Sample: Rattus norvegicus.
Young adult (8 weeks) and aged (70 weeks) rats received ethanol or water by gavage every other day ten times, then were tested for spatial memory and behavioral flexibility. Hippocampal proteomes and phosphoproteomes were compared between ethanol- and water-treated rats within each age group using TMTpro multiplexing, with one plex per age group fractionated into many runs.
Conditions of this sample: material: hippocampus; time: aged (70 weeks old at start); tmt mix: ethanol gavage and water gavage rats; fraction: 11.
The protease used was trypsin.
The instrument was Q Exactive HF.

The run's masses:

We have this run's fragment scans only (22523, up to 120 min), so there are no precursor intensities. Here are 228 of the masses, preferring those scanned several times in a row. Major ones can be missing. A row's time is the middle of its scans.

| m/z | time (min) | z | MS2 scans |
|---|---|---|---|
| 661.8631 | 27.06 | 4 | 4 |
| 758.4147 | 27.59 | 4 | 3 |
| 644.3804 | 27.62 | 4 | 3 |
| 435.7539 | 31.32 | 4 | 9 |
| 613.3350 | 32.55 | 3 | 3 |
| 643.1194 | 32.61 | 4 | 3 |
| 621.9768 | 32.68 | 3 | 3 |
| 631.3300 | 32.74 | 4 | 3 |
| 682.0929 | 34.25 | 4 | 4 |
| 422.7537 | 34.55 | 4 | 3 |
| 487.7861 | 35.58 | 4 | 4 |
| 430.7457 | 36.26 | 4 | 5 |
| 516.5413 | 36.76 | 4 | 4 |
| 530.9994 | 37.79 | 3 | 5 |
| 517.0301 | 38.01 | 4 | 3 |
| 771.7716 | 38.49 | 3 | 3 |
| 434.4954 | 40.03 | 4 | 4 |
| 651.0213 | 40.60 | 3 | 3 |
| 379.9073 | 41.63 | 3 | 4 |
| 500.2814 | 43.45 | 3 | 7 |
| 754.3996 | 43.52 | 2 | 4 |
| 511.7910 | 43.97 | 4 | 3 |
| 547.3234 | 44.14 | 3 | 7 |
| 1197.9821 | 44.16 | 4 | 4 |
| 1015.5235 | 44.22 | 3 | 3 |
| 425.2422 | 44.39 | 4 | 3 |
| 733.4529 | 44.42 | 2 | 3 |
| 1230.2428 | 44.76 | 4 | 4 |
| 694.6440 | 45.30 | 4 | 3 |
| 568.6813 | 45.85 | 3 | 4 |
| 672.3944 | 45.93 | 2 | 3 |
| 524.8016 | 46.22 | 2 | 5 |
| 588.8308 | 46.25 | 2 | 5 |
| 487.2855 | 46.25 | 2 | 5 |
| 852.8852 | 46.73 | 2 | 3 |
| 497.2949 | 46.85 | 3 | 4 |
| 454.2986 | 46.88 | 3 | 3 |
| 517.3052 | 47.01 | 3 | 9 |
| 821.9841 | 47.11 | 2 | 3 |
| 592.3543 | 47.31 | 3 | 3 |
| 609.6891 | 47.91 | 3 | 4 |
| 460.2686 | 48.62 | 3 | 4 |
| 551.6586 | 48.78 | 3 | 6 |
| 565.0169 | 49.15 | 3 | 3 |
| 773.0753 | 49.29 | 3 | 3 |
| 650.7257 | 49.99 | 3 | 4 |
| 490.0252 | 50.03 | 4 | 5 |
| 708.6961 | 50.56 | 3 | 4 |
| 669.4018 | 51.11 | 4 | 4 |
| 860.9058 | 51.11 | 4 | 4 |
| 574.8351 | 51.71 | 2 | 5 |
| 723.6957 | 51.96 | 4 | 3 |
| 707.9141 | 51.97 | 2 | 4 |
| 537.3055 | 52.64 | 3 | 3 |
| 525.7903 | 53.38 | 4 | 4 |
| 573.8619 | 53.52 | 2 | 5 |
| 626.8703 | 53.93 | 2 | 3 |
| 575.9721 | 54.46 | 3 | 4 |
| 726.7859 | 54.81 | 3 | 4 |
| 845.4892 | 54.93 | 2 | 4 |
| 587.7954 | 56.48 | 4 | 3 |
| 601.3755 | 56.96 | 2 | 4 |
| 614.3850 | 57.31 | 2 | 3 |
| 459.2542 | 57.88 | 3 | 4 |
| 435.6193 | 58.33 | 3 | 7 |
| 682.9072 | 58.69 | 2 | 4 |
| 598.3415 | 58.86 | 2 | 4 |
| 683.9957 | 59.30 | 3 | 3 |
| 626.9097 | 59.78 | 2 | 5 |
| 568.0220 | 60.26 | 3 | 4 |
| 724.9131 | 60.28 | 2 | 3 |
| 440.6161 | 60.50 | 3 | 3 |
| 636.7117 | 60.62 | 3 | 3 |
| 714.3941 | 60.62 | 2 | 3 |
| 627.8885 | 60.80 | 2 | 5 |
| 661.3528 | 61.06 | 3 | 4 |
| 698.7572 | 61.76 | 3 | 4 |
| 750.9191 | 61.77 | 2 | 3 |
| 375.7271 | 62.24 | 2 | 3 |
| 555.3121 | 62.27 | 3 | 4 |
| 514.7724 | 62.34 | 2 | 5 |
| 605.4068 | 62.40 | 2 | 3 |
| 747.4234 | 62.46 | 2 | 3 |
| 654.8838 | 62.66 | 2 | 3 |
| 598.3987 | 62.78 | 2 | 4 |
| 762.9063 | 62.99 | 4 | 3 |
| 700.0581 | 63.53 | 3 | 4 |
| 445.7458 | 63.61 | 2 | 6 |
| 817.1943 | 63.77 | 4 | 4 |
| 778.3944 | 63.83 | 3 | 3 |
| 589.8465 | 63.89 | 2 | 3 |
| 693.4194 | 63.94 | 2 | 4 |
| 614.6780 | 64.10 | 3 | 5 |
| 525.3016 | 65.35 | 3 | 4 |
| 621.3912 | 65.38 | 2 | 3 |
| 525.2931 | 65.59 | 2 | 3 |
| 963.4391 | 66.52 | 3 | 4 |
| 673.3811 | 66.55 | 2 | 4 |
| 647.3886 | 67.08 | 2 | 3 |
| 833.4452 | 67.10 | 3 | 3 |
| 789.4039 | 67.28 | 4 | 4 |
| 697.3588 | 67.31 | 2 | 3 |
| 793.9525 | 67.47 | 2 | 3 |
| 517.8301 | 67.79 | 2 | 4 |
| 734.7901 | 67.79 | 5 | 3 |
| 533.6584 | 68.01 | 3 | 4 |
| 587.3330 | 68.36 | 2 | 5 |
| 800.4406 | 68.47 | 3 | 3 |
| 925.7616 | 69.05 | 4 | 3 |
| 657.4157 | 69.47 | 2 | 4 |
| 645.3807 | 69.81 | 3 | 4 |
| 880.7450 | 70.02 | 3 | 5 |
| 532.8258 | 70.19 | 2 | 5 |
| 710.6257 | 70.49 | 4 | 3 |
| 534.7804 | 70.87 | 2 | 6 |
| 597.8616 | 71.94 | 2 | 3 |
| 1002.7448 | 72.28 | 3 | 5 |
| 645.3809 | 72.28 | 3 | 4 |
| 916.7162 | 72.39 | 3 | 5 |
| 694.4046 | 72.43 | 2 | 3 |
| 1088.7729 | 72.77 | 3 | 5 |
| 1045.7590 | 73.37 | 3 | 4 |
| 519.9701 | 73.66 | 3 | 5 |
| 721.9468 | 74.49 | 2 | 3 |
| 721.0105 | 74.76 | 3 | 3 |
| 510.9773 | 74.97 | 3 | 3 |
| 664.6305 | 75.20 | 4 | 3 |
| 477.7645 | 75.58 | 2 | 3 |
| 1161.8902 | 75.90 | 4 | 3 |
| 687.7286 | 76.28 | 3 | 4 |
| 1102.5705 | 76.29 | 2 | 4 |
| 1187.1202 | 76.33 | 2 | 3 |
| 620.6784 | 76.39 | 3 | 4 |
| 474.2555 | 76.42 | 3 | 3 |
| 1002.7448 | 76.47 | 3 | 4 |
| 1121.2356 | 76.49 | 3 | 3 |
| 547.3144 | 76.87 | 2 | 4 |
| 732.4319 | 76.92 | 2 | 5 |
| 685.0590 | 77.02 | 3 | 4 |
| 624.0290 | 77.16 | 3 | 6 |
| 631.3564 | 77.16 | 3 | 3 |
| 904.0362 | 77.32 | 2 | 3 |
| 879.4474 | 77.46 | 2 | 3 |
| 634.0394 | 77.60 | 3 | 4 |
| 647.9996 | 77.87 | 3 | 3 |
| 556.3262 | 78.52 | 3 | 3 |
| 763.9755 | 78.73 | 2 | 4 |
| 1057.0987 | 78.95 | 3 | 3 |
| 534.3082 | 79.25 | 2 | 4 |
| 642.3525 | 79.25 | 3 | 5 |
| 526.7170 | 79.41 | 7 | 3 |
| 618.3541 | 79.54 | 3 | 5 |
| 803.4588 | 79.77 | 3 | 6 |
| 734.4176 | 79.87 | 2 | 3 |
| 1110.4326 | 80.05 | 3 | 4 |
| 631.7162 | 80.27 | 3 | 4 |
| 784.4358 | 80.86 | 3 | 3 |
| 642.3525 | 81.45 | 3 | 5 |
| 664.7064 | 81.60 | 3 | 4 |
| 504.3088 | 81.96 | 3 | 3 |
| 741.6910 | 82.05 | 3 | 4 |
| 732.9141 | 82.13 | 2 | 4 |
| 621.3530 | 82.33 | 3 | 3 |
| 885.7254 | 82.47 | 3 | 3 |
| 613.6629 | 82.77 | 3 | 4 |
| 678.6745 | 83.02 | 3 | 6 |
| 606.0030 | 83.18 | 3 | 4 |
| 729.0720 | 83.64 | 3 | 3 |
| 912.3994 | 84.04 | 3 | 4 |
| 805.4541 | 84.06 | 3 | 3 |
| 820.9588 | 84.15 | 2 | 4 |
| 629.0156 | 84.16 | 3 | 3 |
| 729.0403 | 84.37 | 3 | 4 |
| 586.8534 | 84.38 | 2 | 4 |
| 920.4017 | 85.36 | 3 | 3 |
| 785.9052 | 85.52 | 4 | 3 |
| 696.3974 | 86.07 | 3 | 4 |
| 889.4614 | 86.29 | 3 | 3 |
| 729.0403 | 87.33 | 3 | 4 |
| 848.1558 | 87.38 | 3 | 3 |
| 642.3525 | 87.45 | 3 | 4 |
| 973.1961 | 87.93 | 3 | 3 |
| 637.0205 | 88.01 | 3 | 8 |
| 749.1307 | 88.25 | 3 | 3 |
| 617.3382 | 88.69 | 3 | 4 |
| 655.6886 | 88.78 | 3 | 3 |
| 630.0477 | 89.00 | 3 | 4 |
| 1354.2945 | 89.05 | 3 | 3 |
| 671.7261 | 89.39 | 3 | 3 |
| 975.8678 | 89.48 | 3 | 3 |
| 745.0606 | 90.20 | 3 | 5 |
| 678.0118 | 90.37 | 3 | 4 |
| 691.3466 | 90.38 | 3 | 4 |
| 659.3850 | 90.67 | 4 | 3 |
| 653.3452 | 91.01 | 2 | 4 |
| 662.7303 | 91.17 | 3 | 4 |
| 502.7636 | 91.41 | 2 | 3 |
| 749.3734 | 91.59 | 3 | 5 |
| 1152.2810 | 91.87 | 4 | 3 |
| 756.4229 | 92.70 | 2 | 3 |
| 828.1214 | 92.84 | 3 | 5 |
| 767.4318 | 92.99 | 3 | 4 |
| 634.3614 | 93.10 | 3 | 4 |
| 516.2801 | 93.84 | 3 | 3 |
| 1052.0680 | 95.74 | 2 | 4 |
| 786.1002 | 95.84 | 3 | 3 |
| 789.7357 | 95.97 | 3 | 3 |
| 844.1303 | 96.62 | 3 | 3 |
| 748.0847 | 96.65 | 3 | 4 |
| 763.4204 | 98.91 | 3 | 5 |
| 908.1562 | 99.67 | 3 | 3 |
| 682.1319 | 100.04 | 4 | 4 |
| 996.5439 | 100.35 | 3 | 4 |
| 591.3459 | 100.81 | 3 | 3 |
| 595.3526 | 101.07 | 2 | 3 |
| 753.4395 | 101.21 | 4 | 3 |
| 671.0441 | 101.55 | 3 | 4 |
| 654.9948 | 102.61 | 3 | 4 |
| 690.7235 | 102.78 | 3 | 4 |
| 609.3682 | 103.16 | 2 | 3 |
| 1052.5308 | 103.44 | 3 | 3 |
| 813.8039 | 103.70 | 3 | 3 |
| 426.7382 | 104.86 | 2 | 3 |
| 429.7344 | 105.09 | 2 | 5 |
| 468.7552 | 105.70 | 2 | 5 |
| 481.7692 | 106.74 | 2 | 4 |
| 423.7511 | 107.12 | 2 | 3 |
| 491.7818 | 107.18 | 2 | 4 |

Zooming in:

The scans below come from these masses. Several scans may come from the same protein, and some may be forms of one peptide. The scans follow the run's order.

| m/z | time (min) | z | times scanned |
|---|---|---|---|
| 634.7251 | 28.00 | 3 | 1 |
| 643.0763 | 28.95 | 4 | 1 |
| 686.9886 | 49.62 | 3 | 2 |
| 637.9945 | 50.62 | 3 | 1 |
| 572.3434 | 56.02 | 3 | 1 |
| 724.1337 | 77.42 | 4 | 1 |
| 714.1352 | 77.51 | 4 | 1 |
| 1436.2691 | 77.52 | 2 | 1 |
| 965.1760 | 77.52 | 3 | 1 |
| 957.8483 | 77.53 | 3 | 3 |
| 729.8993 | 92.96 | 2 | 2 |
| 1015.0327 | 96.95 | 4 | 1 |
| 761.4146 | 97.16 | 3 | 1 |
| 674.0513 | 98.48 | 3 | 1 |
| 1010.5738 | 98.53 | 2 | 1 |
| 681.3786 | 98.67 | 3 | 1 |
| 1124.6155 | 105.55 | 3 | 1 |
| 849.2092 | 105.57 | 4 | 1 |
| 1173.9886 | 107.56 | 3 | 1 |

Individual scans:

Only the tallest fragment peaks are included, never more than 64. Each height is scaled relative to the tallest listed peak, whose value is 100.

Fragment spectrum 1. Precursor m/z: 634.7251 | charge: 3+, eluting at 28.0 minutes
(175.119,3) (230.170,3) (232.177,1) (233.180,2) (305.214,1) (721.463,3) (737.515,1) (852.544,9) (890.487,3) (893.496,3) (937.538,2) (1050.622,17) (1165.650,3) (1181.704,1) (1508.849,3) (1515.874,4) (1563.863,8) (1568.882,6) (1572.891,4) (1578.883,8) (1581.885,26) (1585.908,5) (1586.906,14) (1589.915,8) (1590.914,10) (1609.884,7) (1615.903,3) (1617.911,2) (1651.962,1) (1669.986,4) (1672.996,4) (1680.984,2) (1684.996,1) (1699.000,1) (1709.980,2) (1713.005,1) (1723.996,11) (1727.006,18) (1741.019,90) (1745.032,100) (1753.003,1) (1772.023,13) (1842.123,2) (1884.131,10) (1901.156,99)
Annotated peaks: 175.119 y1, 721.463 y3, 937.538 y5, 1050.622 y6, 1165.650 y7, 737.515 b1, 852.544 b2, 1181.704 b5, 305.214 whole tag
Ranking:
1. (+304.21)-K(+304.21)DISENK(+304.21)R, high, 90%
Protein: Heat shock cognate 71 kDa protein (Hspa8, P63018)

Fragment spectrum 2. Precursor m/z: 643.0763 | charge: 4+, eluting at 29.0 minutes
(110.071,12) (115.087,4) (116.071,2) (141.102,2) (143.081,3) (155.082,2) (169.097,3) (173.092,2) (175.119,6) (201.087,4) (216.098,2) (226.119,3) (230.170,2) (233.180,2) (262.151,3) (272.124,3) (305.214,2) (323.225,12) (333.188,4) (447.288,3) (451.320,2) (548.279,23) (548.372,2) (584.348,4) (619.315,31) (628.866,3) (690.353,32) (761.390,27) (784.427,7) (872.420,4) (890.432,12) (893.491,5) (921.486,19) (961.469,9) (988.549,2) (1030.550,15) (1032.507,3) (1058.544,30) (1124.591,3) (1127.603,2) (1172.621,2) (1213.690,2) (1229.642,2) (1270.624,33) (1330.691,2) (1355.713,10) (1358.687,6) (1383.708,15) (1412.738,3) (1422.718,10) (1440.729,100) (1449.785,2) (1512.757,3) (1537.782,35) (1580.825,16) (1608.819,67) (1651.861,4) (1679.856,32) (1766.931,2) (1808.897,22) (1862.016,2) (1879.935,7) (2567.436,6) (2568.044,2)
Annotated peaks: 175.119 y1, 262.151 y2, 333.188 y3, 548.279 y5, 619.315 y6, 690.353 y7, 761.390 y8, 890.432 y9, 961.469 y10, 1032.507 y11, 447.288 b2, 584.348 b3, 784.427 b5, 921.486 b6, 1058.544 b7, 1270.624 b9, 1383.708 b10, 1440.729 b11, 1537.782 b12, 1608.819 b13, 1679.856 b14, 1808.897 b15, 1879.935 b16, 872.420 y9-H2O, 1422.718 b11-H2O, 893.491 a6, 1030.550 a7, 1355.713 a10, 1412.738 a11, 1580.825 a13, 1651.861 a14, 115.087 AA-CO internal, 141.102 PA-CO internal, 143.081 AA internal, 155.082 GP internal, 169.097 PA internal, 173.092 AE-CO internal, 201.087 AE internal, 216.098 SQ internal, 226.119 GPA internal, 272.124 AAE internal, 110.071 Imm-H, 305.214 whole tag
Ranking:
1. (+304.21)-AAHAEHHPDLGPAAEAAASQASR, very high, 99%
Protein: Ubiquitin carboxyl-terminal hydrolase 19 (Usp19, Q6J1Y9)

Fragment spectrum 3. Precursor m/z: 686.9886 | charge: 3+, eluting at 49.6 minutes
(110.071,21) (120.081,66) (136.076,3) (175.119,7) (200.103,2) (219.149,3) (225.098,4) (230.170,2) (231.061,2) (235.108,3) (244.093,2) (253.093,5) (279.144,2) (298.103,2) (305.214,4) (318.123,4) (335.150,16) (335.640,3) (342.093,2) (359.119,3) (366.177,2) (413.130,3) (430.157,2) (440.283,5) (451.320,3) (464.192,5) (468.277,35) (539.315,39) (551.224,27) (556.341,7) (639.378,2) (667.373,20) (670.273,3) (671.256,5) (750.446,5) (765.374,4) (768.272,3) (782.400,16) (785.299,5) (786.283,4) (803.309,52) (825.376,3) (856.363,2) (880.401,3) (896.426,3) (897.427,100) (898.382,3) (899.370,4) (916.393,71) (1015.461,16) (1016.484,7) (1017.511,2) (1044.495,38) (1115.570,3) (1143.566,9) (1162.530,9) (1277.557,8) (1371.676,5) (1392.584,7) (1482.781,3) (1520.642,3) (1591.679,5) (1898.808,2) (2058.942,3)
Annotated peaks: 175.119 y1, 335.150 y2, 464.192 y3, 551.224 y4, 803.309 y6, 916.393 y7, 1015.461 y8, 1162.530 y9, 1277.557 y10, 1392.584 y11, 1520.642 y12, 1591.679 y13, 468.277 b1, 539.315 b2, 667.373 b3, 782.400 b4, 897.427 b5, 1044.495 b6, 1143.566 b7, 1371.676 b9, 318.123 y2-NH3, 670.273 y5-H2O, 671.256 y5-NH3, 335.640 y5-H2O^2, 785.299 y6-H2O, 786.283 y6-NH3, 898.382 y7-H2O, 899.370 y7-NH3, 765.374 b4-NH3, 880.401 b5-NH3, 440.283 a1, 639.378 a3, 1115.570 a7, 2058.942 p, 200.103 AQ internal, 225.098 HS internal, 231.061 DD internal, 244.093 QD internal, 253.093 DH internal, 359.119 QDD internal, 366.177 LDH internal, 430.157 AQDD internal, 110.071 Imm-H, 120.081 Imm-F, 136.076 Imm-Y, 305.214 whole tag
Ranking:
1. (+304.21)-YAQDDFVLDHSEC(+57.02)R, very high, 99%
Protein: Serine/threonine-protein kinase DCLK2 (Dclk2, Q5MPA9)

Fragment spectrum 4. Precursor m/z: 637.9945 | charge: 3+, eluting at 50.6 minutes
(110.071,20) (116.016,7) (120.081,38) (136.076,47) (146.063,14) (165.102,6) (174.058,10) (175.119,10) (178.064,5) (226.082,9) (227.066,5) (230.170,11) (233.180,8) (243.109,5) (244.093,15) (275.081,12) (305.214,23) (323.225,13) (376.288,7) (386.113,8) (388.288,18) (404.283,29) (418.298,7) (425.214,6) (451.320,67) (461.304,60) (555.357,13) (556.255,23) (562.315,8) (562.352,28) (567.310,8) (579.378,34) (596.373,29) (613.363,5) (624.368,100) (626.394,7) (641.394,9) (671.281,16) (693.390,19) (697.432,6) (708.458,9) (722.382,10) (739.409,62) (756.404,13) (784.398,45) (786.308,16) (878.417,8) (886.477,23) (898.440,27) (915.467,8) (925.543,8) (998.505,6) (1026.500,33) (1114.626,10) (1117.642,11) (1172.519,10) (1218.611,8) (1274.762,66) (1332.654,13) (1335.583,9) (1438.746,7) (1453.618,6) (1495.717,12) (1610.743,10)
Annotated peaks: 451.320 y1, 579.378 y2, 739.409 y3, 886.477 y4, 404.283 b1, 461.304 b2, 624.368 b3, 784.398 b4, 898.440 b5, 1026.500 b6, 562.352 y2-NH3, 722.382 y3-NH3, 376.288 a1, 596.373 a3, 756.404 a4, 998.505 a6, 243.109 NQ internal, 275.081 C(+57.02)N internal, 120.081 Imm-F, 136.076 Imm-Y, 305.214 whole tag
Ranking:
1. (+304.21)-VGYC(+57.02)NQFC(+57.02)QK(+304.21), very high, 99%
Protein: Ubiquitin carboxyl-terminal hydrolase 19 (Usp19, Q6J1Y9)

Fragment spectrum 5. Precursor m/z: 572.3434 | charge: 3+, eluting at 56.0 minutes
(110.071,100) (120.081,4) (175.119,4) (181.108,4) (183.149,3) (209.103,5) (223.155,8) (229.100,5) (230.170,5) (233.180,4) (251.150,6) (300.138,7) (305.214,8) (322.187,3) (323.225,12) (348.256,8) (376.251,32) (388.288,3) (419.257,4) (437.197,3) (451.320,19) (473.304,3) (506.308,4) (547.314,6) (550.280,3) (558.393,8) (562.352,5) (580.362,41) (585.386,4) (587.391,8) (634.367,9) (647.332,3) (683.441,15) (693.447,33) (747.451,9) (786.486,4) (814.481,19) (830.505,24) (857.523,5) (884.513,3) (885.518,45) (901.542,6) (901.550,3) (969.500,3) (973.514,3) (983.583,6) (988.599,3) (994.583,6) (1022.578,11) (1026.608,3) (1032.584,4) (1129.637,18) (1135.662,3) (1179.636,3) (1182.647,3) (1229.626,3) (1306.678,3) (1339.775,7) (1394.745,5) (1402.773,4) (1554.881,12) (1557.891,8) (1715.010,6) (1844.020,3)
Annotated peaks: 451.320 y1, 580.362 y2, 693.447 y3, 830.505 y4, 901.542 y5, 1032.584 y6, 1129.637 y7, 1339.775 y9, 376.251 b1, 473.304 b2, 683.441 b4, 814.481 b5, 885.518 b6, 1022.578 b7, 1135.662 b8, 562.352 y2-H2O, 884.513 y5-NH3, 348.256 a1, 558.393 a3, 786.486 a5, 857.523 a6, 994.583 a7, 1715.010 p, 181.108 AH-CO internal, 209.103 AH internal, 223.155 HI-CO internal, 229.100 PM internal, 251.150 HI internal, 300.138 PMA internal, 322.187 AHI internal, 437.197 PMAH internal, 550.280 PMAHI internal, 647.332 PLPMAH internal, 110.071 Imm-H, 305.214 whole tag
Ranking:
1. (+304.21)-APLPMAHIEK(+304.21), very high, 99%
Protein: Coiled-coil and C2 domain-containing protein 1B (Cc2d1b, Q5FVK6)

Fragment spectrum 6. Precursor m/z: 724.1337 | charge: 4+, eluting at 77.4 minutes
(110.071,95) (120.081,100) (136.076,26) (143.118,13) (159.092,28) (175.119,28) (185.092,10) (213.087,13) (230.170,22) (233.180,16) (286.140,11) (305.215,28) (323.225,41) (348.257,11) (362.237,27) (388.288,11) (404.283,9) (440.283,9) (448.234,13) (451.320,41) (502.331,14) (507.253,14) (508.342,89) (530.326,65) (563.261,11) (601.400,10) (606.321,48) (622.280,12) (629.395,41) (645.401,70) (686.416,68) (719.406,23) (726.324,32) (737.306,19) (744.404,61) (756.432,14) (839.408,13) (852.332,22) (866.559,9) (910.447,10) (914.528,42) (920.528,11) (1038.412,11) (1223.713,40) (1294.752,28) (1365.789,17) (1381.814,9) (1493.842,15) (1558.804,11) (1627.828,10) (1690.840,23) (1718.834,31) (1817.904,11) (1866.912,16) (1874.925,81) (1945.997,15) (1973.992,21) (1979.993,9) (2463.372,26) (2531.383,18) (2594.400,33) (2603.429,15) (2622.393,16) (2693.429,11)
Annotated peaks: nothing assigned
Ranking: unknown

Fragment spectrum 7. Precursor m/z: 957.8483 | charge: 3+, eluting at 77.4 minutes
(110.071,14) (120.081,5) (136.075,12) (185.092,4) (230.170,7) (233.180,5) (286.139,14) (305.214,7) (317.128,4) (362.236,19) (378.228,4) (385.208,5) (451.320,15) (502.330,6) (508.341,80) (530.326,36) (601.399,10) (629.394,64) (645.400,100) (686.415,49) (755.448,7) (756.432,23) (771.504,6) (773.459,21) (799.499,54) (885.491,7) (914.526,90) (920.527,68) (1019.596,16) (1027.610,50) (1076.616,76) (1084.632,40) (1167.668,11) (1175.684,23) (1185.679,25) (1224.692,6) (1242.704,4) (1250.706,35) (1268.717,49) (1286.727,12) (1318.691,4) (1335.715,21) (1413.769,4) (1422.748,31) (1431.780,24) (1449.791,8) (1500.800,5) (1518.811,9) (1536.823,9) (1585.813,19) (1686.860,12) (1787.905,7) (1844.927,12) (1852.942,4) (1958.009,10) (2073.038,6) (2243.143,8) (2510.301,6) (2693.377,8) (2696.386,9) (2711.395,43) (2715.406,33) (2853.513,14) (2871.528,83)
Annotated peaks: 451.320 y1, 508.341 y2, 645.400 y3, 773.459 y4, 920.527 y5, 1019.596 y6, 1076.616 y7, 1175.684 y8, 1335.715 y9, 1422.748 y10, 1585.813 y11, 1686.860 y12, 1787.905 y13, 1844.927 y14, 1958.009 y15, 2073.038 y16, 2243.143 y18, 2510.301 y21, 362.236 b1, 530.326 b3, 629.394 b4, 686.415 b5, 799.499 b6, 914.526 b7, 1027.610 b8, 1084.632 b9, 1185.679 b10, 1286.727 b11, 1449.791 b12, 1536.823 b13, 1852.942 b16, 755.448 y4-H2O, 756.432 y4-NH3, 1318.691 y9-NH3, 1167.668 b10-H2O, 1268.717 b11-H2O, 1431.780 b12-H2O, 1518.811 b13-H2O, 502.330 a3, 601.399 a4, 771.504 a6, 2871.528 p, 286.139 GID internal, 317.128 C(+57.02)VG internal, 385.208 VGID internal, 110.071 Imm-H, 120.081 Imm-F, 136.075 Imm-Y, 305.214 whole tag
Ranking:
1. (+304.21)-GPAVGIDLGTTYSC(+57.02)VGVFQHGK(+304.21), very high, 99%
Protein: Heat shock cognate 71 kDa protein (Hspa8, P63018)

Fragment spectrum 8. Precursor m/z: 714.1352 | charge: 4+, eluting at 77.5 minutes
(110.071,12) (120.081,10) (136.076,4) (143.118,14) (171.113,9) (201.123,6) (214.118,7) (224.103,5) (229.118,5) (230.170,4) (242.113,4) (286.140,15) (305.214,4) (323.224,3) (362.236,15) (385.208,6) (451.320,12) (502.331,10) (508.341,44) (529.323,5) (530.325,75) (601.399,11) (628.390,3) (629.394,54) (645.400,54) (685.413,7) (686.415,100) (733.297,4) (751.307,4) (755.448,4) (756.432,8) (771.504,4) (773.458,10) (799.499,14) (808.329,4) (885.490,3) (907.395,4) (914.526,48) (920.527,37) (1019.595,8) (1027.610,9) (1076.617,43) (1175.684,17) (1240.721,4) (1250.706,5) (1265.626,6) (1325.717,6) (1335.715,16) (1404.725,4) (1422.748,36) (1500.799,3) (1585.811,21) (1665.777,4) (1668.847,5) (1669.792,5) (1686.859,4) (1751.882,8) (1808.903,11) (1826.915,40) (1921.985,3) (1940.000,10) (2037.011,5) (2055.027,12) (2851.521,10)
Compared with scan 7, the neutral mass is about 18.01 Da lighter. Shared peaks include that scan's y5, y6, y7, y8, y9, y10, y11 and y12. Moved by the same mass: scan 7's y14 to 1826.915, y15 to 1940.000, y16 to 2055.027.
Annotated peaks: 451.320 y1, 508.341 y2, 645.400 y3, 773.458 y4, 920.527 y5, 1019.595 y6, 1076.617 y7, 1175.684 y8, 1335.715 y9, 1422.748 y10, 1585.811 y11, 1686.859 y12, 1826.915 y14, 1940.000 y15, 2055.027 y16, 362.236 b1, 530.325 b3, 629.394 b4, 686.415 b5, 799.499 b6, 914.526 b7, 1027.610 b8, 755.448 y4-H2O, 756.432 y4-NH3, 1404.725 y10-H2O, 1668.847 y12-H2O, 1751.882 y13-H2O, 1808.903 y14-H2O, 1921.985 y15-H2O, 2037.011 y16-H2O, 1250.706 b11-H2O, 1500.799 b13-H2O, 502.331 a3, 601.399 a4, 771.504 a6, 143.118 AV-CO internal, 171.113 AV internal, 201.123 ID-CO internal, 224.103 GT(-18.01)T-H2O internal, 229.118 ID internal, 242.113 GT(-18.01)T internal, 286.140 GID internal, 385.208 VGID internal, 110.071 Imm-H, 120.081 Imm-F, 136.076 Imm-Y, 305.214 whole tag
Ranking:
1. (+304.21)-GPAVGIDLGT(-18.01)TYSC(+57.02)VGVFQHGK(+304.21), low, 50%
2. (+304.21)-GPAVGIDLGTT(-18.01)YSC(+57.02)VGVFQHGK(+304.21), low, 40%
The fragments leave the site open.
Protein: Heat shock cognate 71 kDa protein (Hspa8, P63018)

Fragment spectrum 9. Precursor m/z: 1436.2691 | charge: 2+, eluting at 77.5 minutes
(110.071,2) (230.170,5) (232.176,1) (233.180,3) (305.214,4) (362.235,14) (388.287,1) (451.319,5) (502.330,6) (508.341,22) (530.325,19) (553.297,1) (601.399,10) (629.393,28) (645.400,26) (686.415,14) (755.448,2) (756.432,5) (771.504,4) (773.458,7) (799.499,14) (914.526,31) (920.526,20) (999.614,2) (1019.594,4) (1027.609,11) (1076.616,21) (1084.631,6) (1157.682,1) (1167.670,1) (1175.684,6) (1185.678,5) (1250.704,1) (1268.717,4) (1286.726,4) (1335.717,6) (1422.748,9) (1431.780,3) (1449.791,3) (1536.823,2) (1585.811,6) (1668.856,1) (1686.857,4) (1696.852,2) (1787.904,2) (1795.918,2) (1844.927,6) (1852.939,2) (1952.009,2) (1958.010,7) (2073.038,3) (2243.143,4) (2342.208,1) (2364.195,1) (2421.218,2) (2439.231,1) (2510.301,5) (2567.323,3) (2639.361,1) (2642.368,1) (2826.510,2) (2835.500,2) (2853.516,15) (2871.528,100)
Same neutral mass as scan 7, in a different charge state and at about the same time. The peaks in common include scan 7's y11, y12, y13, y14, y15, y16, y18 and y21.
Annotated peaks: 451.319 y1, 508.341 y2, 645.400 y3, 773.458 y4, 920.526 y5, 1019.594 y6, 1076.616 y7, 1175.684 y8, 1335.717 y9, 1422.748 y10, 1585.811 y11, 1686.857 y12, 1787.904 y13, 1844.927 y14, 1958.010 y15, 2073.038 y16, 2243.143 y18, 2342.208 y19, 2510.301 y21, 362.235 b1, 530.325 b3, 629.393 b4, 686.415 b5, 799.499 b6, 914.526 b7, 1027.609 b8, 1084.631 b9, 1185.678 b10, 1286.726 b11, 1449.791 b12, 1536.823 b13, 1696.852 b14, 1795.918 b15, 1852.939 b16, 1952.009 b17, 2364.195 b20, 2421.218 b21, 755.448 y4-H2O, 756.432 y4-NH3, 1668.856 y12-H2O, 1167.670 b10-H2O, 1268.717 b11-H2O, 1431.780 b12-H2O, 502.330 a3, 601.399 a4, 771.504 a6, 999.614 a8, 1157.682 a10, 2871.528 p, 553.297 PAVGID internal, 110.071 Imm-H, 305.214 whole tag
Ranking:
1. (+304.21)-GPAVGIDLGTTYSC(+57.02)VGVFQHGK(+304.21), very high, 99%
Protein: Heat shock cognate 71 kDa protein (Hspa8, P63018)

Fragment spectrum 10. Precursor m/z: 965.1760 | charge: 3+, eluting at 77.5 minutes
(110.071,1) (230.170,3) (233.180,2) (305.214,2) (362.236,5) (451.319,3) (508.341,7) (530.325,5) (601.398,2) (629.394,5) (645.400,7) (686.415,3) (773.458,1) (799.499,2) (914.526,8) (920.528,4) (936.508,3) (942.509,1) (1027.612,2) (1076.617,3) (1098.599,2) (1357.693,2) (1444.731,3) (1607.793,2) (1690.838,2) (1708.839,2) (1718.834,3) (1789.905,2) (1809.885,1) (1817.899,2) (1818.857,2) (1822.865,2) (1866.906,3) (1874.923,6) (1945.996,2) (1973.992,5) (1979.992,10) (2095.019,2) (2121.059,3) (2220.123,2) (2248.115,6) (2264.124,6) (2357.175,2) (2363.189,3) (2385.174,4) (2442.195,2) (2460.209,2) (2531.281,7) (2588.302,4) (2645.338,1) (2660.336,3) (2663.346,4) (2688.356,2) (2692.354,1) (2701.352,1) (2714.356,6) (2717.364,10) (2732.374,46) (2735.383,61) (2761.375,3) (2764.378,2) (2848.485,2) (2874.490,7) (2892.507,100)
Annotated peaks: nothing assigned
Ranking: none found

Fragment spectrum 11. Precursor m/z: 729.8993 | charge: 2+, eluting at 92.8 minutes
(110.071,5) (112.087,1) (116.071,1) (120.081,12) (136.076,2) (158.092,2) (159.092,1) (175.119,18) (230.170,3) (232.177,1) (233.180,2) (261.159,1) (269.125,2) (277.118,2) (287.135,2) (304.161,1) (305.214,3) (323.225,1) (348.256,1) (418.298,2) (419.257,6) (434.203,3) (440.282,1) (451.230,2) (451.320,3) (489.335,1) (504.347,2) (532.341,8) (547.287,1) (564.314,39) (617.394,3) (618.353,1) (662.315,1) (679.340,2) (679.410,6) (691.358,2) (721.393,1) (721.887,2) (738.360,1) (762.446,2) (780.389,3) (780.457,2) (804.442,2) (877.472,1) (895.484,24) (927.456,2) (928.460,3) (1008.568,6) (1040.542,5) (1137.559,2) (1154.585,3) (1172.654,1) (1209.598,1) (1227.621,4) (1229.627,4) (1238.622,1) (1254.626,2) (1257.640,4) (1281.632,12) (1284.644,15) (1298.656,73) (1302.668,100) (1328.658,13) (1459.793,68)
Annotated peaks: 175.119 y1, 304.161 y2, 451.230 y3, 564.314 y4, 679.340 y5, 780.389 y6, 927.456 y7, 1040.542 y8, 419.257 b1, 532.341 b2, 679.410 b3, 780.457 b4, 895.484 b5, 1008.568 b6, 158.092 y1-NH3, 287.135 y2-NH3, 434.203 y3-NH3, 547.287 y4-NH3, 662.315 y5-NH3, 762.446 b4-H2O, 877.472 b5-H2O, 504.347 a2, 112.087 Imm-R-NH3, 120.081 Imm-F, 305.214 whole tag
Ranking:
1. (+304.21)-NLFTDLFER, very high, 99%
Protein: Casein kinase I isoform gamma-1 (Csnk1g1, Q62761)

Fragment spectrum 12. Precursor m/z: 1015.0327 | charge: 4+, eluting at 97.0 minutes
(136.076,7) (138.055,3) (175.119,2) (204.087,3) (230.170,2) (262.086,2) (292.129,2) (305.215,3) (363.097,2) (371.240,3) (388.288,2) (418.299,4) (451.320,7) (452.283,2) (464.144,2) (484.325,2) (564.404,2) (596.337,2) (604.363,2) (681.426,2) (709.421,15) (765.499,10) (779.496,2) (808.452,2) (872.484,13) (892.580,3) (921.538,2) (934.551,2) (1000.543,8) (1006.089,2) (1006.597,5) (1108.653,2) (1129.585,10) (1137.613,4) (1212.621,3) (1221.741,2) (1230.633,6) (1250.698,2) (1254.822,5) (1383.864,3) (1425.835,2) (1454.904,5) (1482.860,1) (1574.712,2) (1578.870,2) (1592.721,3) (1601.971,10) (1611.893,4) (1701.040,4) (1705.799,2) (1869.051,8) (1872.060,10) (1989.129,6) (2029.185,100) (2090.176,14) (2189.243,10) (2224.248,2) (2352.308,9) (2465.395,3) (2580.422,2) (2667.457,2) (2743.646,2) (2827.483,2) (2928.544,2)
Annotated peaks: 175.119 y1, 371.240 y3, 484.325 y4, 765.499 y7, 1254.822 y9, 1383.864 y10, 1454.904 y11, 1601.971 y12, 1701.040 y13, 1989.129 y15, 2090.176 y16, 2189.243 y17, 2352.308 y18, 2465.395 y19, 2580.422 y20, 2667.457 y21, 2827.483 y22, 2928.544 y23, 452.283 b1, 596.337 b3, 709.421 b4, 872.484 b5, 1000.543 b6, 1129.585 b7, 1230.633 b8, 1592.721 b11, 1705.799 b12, 1212.621 b8-H2O, 1574.712 b11-H2O, 681.426 a4, 262.086 TC(+57.02) internal, 292.129 YQ internal, 363.097 C(+57.02)SD internal, 464.144 TC(+57.02)SD internal, 136.076 Imm-Y, 305.215 whole tag
Ranking:
1. (+304.21)-FSGLYQETC(+57.02)SDLYVTC(+57.02)QVFAEGK(+304.21)PLALPVR, very high, 99%
Protein: Phosphatidylinositol 3-kinase catalytic subunit type 3 (Pik3c3, O88763)

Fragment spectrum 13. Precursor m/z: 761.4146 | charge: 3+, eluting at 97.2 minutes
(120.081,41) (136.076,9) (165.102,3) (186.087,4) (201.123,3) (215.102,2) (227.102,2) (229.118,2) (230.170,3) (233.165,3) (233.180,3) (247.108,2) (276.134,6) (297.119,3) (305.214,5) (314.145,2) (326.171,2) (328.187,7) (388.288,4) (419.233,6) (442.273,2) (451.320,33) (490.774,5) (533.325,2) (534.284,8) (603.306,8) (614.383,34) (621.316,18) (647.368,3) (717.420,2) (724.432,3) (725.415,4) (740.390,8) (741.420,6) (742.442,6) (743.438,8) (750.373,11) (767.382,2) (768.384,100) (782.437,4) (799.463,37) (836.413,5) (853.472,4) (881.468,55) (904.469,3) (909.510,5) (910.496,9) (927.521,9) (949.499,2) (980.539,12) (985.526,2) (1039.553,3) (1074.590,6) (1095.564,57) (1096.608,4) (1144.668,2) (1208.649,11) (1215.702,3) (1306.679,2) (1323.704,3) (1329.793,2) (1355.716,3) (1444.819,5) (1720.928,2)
Annotated peaks: 451.320 y1, 614.383 y2, 742.442 y3, 799.463 y4, 927.521 y5, 1074.590 y6, 534.284 b2, 621.316 b3, 768.384 b4, 881.468 b5, 980.539 b6, 1095.564 b7, 1208.649 b8, 1355.716 b9, 724.432 y3-H2O, 725.415 y3-NH3, 782.437 y4-NH3, 910.496 y5-NH3, 603.306 b3-H2O, 750.373 b4-H2O, 740.390 a4, 853.472 a5, 186.087 QG internal, 201.123 DL-CO internal, 215.102 VD internal, 229.118 DL internal, 276.134 FQ internal, 314.145 QGQ internal, 328.187 IVD internal, 120.081 Imm-F, 136.076 Imm-Y, 305.214 whole tag
Ranking:
1. (+304.21)-NDSFIVDLFQGQYK(+304.21), very high, 99%
Protein: Ubiquitin carboxyl-terminal hydrolase 19 (Usp19, Q6J1Y9)

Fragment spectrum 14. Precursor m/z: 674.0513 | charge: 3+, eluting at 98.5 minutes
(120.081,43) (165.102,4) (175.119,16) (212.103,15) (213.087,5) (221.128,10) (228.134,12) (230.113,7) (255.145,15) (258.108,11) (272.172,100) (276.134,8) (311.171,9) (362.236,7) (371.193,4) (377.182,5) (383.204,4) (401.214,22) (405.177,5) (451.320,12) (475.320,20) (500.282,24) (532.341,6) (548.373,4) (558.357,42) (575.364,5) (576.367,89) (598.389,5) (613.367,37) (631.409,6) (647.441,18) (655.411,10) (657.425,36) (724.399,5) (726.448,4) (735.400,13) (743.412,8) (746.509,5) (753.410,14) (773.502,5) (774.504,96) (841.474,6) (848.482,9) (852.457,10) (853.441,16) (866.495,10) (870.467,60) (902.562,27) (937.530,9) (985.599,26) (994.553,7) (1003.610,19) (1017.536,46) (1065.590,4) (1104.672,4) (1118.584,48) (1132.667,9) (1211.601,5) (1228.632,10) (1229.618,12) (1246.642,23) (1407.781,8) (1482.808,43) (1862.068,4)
Annotated peaks: 175.119 y1, 272.172 y2, 401.214 y3, 500.282 y4, 613.367 y5, 870.467 y7, 1017.536 y8, 1118.584 y9, 1246.642 y10, 362.236 b1, 475.320 b2, 576.367 b3, 774.504 b5, 902.562 b6, 1003.610 b7, 1407.781 b10, 255.145 y2-NH3, 383.204 y3-H2O, 724.399 y6-H2O, 852.457 y7-H2O, 853.441 y7-NH3, 1228.632 y10-H2O, 1229.618 y10-NH3, 558.357 b3-H2O, 657.425 b4-H2O, 985.599 b7-H2O, 1132.667 b8-H2O, 548.373 a3, 746.509 a5, 212.103 QT-H2O internal, 228.134 VQ internal, 230.113 QT internal, 258.108 QE internal, 276.134 FQ internal, 371.193 QEL internal, 377.182 QTF internal, 405.177 FQE internal, 120.081 Imm-F
Ranking:
1. (+304.21)-GLTVVQTFQELVEPR, very high, 99%
Protein: Farnesyl pyrophosphate synthase (Fdps, P05369)

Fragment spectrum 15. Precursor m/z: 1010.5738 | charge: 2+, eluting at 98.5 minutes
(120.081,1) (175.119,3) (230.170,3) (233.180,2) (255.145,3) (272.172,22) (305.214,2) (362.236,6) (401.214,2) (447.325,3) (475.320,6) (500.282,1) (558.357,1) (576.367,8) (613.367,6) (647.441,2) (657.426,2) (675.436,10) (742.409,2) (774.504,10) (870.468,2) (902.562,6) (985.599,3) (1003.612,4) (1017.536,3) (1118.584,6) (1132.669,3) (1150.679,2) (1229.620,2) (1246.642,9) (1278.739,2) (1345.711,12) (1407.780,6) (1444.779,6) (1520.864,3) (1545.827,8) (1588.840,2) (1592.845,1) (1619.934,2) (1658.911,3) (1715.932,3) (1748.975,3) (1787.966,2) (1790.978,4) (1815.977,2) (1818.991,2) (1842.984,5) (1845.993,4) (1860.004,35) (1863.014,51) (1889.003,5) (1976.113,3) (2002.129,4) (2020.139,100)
Same neutral mass as scan 14, in a different charge state and at about the same time. The peaks in common include that scan's y2, y3, y4, y5, y7, y8, y9 and y10.
Annotated peaks: 175.119 y1, 272.172 y2, 401.214 y3, 500.282 y4, 613.367 y5, 742.409 y6, 870.468 y7, 1017.536 y8, 1118.584 y9, 1246.642 y10, 1345.711 y11, 1444.779 y12, 1545.827 y13, 1658.911 y14, 362.236 b1, 475.320 b2, 576.367 b3, 675.436 b4, 774.504 b5, 902.562 b6, 1003.612 b7, 1150.679 b8, 1278.739 b9, 1407.780 b10, 1520.864 b11, 1619.934 b12, 1748.975 b13, 255.145 y2-NH3, 1229.620 y10-NH3, 558.357 b3-H2O, 657.426 b4-H2O, 985.599 b7-H2O, 1132.669 b8-H2O, 447.325 a2, 647.441 a4, 2020.139 p, 120.081 Imm-F, 305.214 whole tag
Ranking:
1. (+304.21)-GLTVVQTFQELVEPR, very high, 99%
Protein: Farnesyl pyrophosphate synthase (Fdps, P05369)

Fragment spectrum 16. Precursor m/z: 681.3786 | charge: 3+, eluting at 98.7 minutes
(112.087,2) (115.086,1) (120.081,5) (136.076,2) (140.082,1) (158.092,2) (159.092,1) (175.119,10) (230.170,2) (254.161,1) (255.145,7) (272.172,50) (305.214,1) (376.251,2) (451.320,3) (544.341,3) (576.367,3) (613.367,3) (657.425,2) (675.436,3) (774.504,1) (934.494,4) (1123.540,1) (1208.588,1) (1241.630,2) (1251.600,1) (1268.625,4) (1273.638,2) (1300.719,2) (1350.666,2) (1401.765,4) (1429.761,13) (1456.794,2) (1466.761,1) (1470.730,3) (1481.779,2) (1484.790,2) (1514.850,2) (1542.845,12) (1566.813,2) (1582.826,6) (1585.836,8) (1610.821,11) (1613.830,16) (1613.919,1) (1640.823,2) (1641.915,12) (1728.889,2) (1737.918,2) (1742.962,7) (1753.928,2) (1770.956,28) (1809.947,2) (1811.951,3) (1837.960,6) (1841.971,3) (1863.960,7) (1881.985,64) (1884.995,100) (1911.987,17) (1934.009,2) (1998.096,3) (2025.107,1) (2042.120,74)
Relative to scan 15, this peptide measures about 21.98 Da heavier. Recurring here: that scan's b3, b4, b5, y1, y2 and y5. Shifted by that mass: scan 15's b10 to 1429.761, b11 to 1542.845, b12 to 1641.915, b13 to 1770.956, y10 to 1268.625.
Annotated peaks: 175.119 y1, 272.172 y2, 613.367 y5, 1268.625 y10, 1466.761 y12, 576.367 b3, 675.436 b4, 774.504 b5, 1429.761 b10, 1542.845 b11, 1641.915 b12, 1770.956 b13, 158.092 y1-NH3, 254.161 y2-H2O, 255.145 y2-NH3, 1123.540 y9-NH3, 1251.600 y10-NH3, 1350.666 y11-NH3, 657.425 b4-H2O, 1753.928 b13-NH3, 1401.765 a10, 1514.850 a11, 1613.919 a12, 1742.962 a13, 2042.120 p, 112.087 Imm-R-NH3, 120.081 Imm-F, 305.214 whole tag
Ranking:
1. (+304.21)-GLTVVQTFQELVEPR with a sodium ion in place of a proton (+21.982 Da) (unlocalised), high, 90%
Protein: Farnesyl pyrophosphate synthase (Fdps, P05369)

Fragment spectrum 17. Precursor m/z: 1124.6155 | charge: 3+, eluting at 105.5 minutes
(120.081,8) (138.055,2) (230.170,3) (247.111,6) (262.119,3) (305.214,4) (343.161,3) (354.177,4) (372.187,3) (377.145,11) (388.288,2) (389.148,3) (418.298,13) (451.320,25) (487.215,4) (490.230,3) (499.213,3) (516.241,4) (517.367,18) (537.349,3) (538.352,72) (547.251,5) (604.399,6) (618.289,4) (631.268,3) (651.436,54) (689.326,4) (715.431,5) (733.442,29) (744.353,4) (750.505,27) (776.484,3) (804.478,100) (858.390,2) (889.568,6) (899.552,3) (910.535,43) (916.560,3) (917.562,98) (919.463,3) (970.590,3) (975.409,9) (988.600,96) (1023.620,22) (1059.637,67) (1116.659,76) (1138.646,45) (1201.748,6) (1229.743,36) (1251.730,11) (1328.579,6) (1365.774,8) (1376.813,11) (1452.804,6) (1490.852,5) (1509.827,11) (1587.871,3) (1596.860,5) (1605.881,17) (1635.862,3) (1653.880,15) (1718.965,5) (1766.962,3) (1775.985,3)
Annotated peaks: 451.320 y1, 538.352 y2, 651.436 y3, 750.505 y4, 910.535 y5, 1023.620 y6, 1138.646 y7, 1251.730 y8, 1365.774 y9, 1452.804 y10, 1509.827 y11, 1596.860 y12, 1653.880 y13, 1766.962 y14, 418.298 b1, 517.367 b2, 604.399 b3, 733.442 b4, 804.478 b5, 917.562 b6, 988.600 b7, 1059.637 b8, 1116.659 b9, 1229.743 b10, 1376.813 b11, 1490.852 b12, 1605.881 b13, 1718.965 b14, 1775.985 b15, 1635.862 y13-H2O, 715.431 b4-H2O, 899.552 b6-H2O, 970.590 b7-H2O, 1587.871 b13-H2O, 776.484 a5, 889.568 a6, 1201.748 a10, 262.119 FN internal, 343.161 NDL internal, 372.187 GSNI internal, 377.145 FND internal, 389.148 DLC(+57.02) internal, 490.230 IFND internal, 120.081 Imm-F, 305.214 whole tag
Ranking:
1. (+304.21)-LVSEAIAAGIFNDLGSGSNIDLC(+57.02)VISK(+304.21), very high, 99%
Protein: Proteasome subunit beta type-7 (Psmb7, Q9JHW0)

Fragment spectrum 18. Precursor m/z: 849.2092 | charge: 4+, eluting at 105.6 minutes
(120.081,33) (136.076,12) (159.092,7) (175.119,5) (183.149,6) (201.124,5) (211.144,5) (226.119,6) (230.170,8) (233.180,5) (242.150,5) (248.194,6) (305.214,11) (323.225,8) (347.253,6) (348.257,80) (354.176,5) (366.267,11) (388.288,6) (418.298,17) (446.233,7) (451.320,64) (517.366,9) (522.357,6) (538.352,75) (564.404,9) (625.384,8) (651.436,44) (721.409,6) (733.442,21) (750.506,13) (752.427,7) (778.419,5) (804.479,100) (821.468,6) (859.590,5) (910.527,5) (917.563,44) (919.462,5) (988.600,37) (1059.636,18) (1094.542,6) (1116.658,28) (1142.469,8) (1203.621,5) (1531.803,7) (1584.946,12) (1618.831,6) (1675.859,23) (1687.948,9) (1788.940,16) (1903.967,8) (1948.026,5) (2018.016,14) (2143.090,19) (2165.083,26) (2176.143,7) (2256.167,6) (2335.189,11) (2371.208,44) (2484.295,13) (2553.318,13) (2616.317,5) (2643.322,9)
Annotated peaks: nothing assigned
Ranking: not identified

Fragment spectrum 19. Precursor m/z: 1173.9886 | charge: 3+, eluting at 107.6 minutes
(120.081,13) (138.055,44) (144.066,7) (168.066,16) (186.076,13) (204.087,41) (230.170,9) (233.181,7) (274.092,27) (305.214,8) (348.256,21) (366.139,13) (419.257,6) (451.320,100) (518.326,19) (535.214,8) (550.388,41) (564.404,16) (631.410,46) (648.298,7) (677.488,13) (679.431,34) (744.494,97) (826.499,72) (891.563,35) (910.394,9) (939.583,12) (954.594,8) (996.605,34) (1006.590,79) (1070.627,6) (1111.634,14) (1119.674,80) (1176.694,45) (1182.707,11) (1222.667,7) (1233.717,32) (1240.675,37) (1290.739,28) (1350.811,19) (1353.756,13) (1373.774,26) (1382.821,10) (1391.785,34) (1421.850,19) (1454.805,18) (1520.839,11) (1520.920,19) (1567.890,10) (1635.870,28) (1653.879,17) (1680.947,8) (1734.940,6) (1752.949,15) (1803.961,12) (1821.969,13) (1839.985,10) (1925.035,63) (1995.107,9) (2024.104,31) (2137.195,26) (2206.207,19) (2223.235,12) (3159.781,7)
Annotated peaks: 451.320 y1, 550.388 y2, 679.431 y3, 826.499 y4, 939.583 y5, 996.605 y6, 1111.634 y7, 1240.675 y8, 1353.756 y9, 1454.805 y10, 1567.890 y11, 419.257 b1, 518.326 b2, 631.410 b3, 744.494 b4, 891.563 b5, 1006.590 b6, 1119.674 b7, 1176.694 b8, 1233.717 b9, 1290.739 b10, 1391.785 b11, 1653.879 b13, 1752.949 b14, 1839.985 b15, 1222.667 y8-H2O, 1373.774 b11-H2O, 1520.839 b12-H2O, 1635.870 b13-H2O, 1734.940 b14-H2O, 1821.969 b15-H2O, 120.081 Imm-F, 305.214 whole tag
Ranking:
1. (+304.21)-NVLIFDLGGGTFDVSILTIEDGIFEVK(+304.21), very high, 99%
Protein: Heat shock cognate 71 kDa protein (Hspa8, P63018) (or a close relative)

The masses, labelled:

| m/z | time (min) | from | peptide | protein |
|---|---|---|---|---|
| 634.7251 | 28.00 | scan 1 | (+304.21)-K(+304.21)DISENK(+304.21)R | Hspa8 |
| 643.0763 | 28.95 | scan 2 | (+304.21)-AAHAEHHPDLGPAAEAAASQASR | Usp19 |
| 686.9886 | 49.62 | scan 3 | (+304.21)-YAQDDFVLDHSEC(+57.02)R | Dclk2 |
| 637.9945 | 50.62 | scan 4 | (+304.21)-VGYC(+57.02)NQFC(+57.02)QK(+304.21) | Usp19 |
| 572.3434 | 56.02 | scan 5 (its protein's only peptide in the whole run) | (+304.21)-APLPMAHIEK(+304.21) | Cc2d1b (rests on one peptide) |
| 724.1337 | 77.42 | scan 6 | not assigned | - |
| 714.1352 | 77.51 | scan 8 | (+304.21)-GPAVGIDLGT(-18.01)TYSC(+57.02)VGVFQHGK(+304.21) (site uncertain) | Hspa8 |
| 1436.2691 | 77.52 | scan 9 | (+304.21)-GPAVGIDLGTTYSC(+57.02)VGVFQHGK(+304.21) | Hspa8 |
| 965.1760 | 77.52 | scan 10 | not assigned | - |
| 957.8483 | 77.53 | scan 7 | (+304.21)-GPAVGIDLGTTYSC(+57.02)VGVFQHGK(+304.21) | Hspa8 |
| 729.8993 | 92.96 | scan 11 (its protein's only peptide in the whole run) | (+304.21)-NLFTDLFER | Csnk1g1 (rests on one peptide) |
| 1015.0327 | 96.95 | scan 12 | (+304.21)-FSGLYQETC(+57.02)SDLYVTC(+57.02)QVFAEGK(+304.21)PLALPVR | Pik3c3 |
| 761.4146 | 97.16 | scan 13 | (+304.21)-NDSFIVDLFQGQYK(+304.21) | Usp19 |
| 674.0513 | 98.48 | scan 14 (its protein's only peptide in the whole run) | (+304.21)-GLTVVQTFQELVEPR | Fdps (rests on one peptide) |
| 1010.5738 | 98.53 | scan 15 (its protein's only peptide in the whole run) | (+304.21)-GLTVVQTFQELVEPR | Fdps (rests on one peptide) |
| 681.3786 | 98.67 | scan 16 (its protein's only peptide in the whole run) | (+304.21)-GLTVVQTFQELVEPR + a sodium ion in place of a proton (+21.982 Da) (site open) | Fdps (rests on one peptide) |
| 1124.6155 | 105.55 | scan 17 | (+304.21)-LVSEAIAAGIFNDLGSGSNIDLC(+57.02)VISK(+304.21) | Psmb7 |
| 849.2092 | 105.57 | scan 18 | not assigned | - |
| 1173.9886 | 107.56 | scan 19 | (+304.21)-NVLIFDLGGGTFDVSILTIEDGIFEVK(+304.21) | Hspa8 (or a close relative) |

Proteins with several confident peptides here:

- Scans 1, 7, 8, 9 and 19: 3 peptides of Heat shock cognate 71 kDa protein (Hspa8, P63018). These scans cover residues 4-25, 194-220 and 251-258 of its 646 residues. 1 of the peptides could also come from a close relative.
- Scans 2, 4 and 13: 3 peptides of Ubiquitin carboxyl-terminal hydrolase 19 (Usp19, Q6J1Y9). These scans cover residues 677-690, 853-862 and 1263-1285 of its 1357 residues.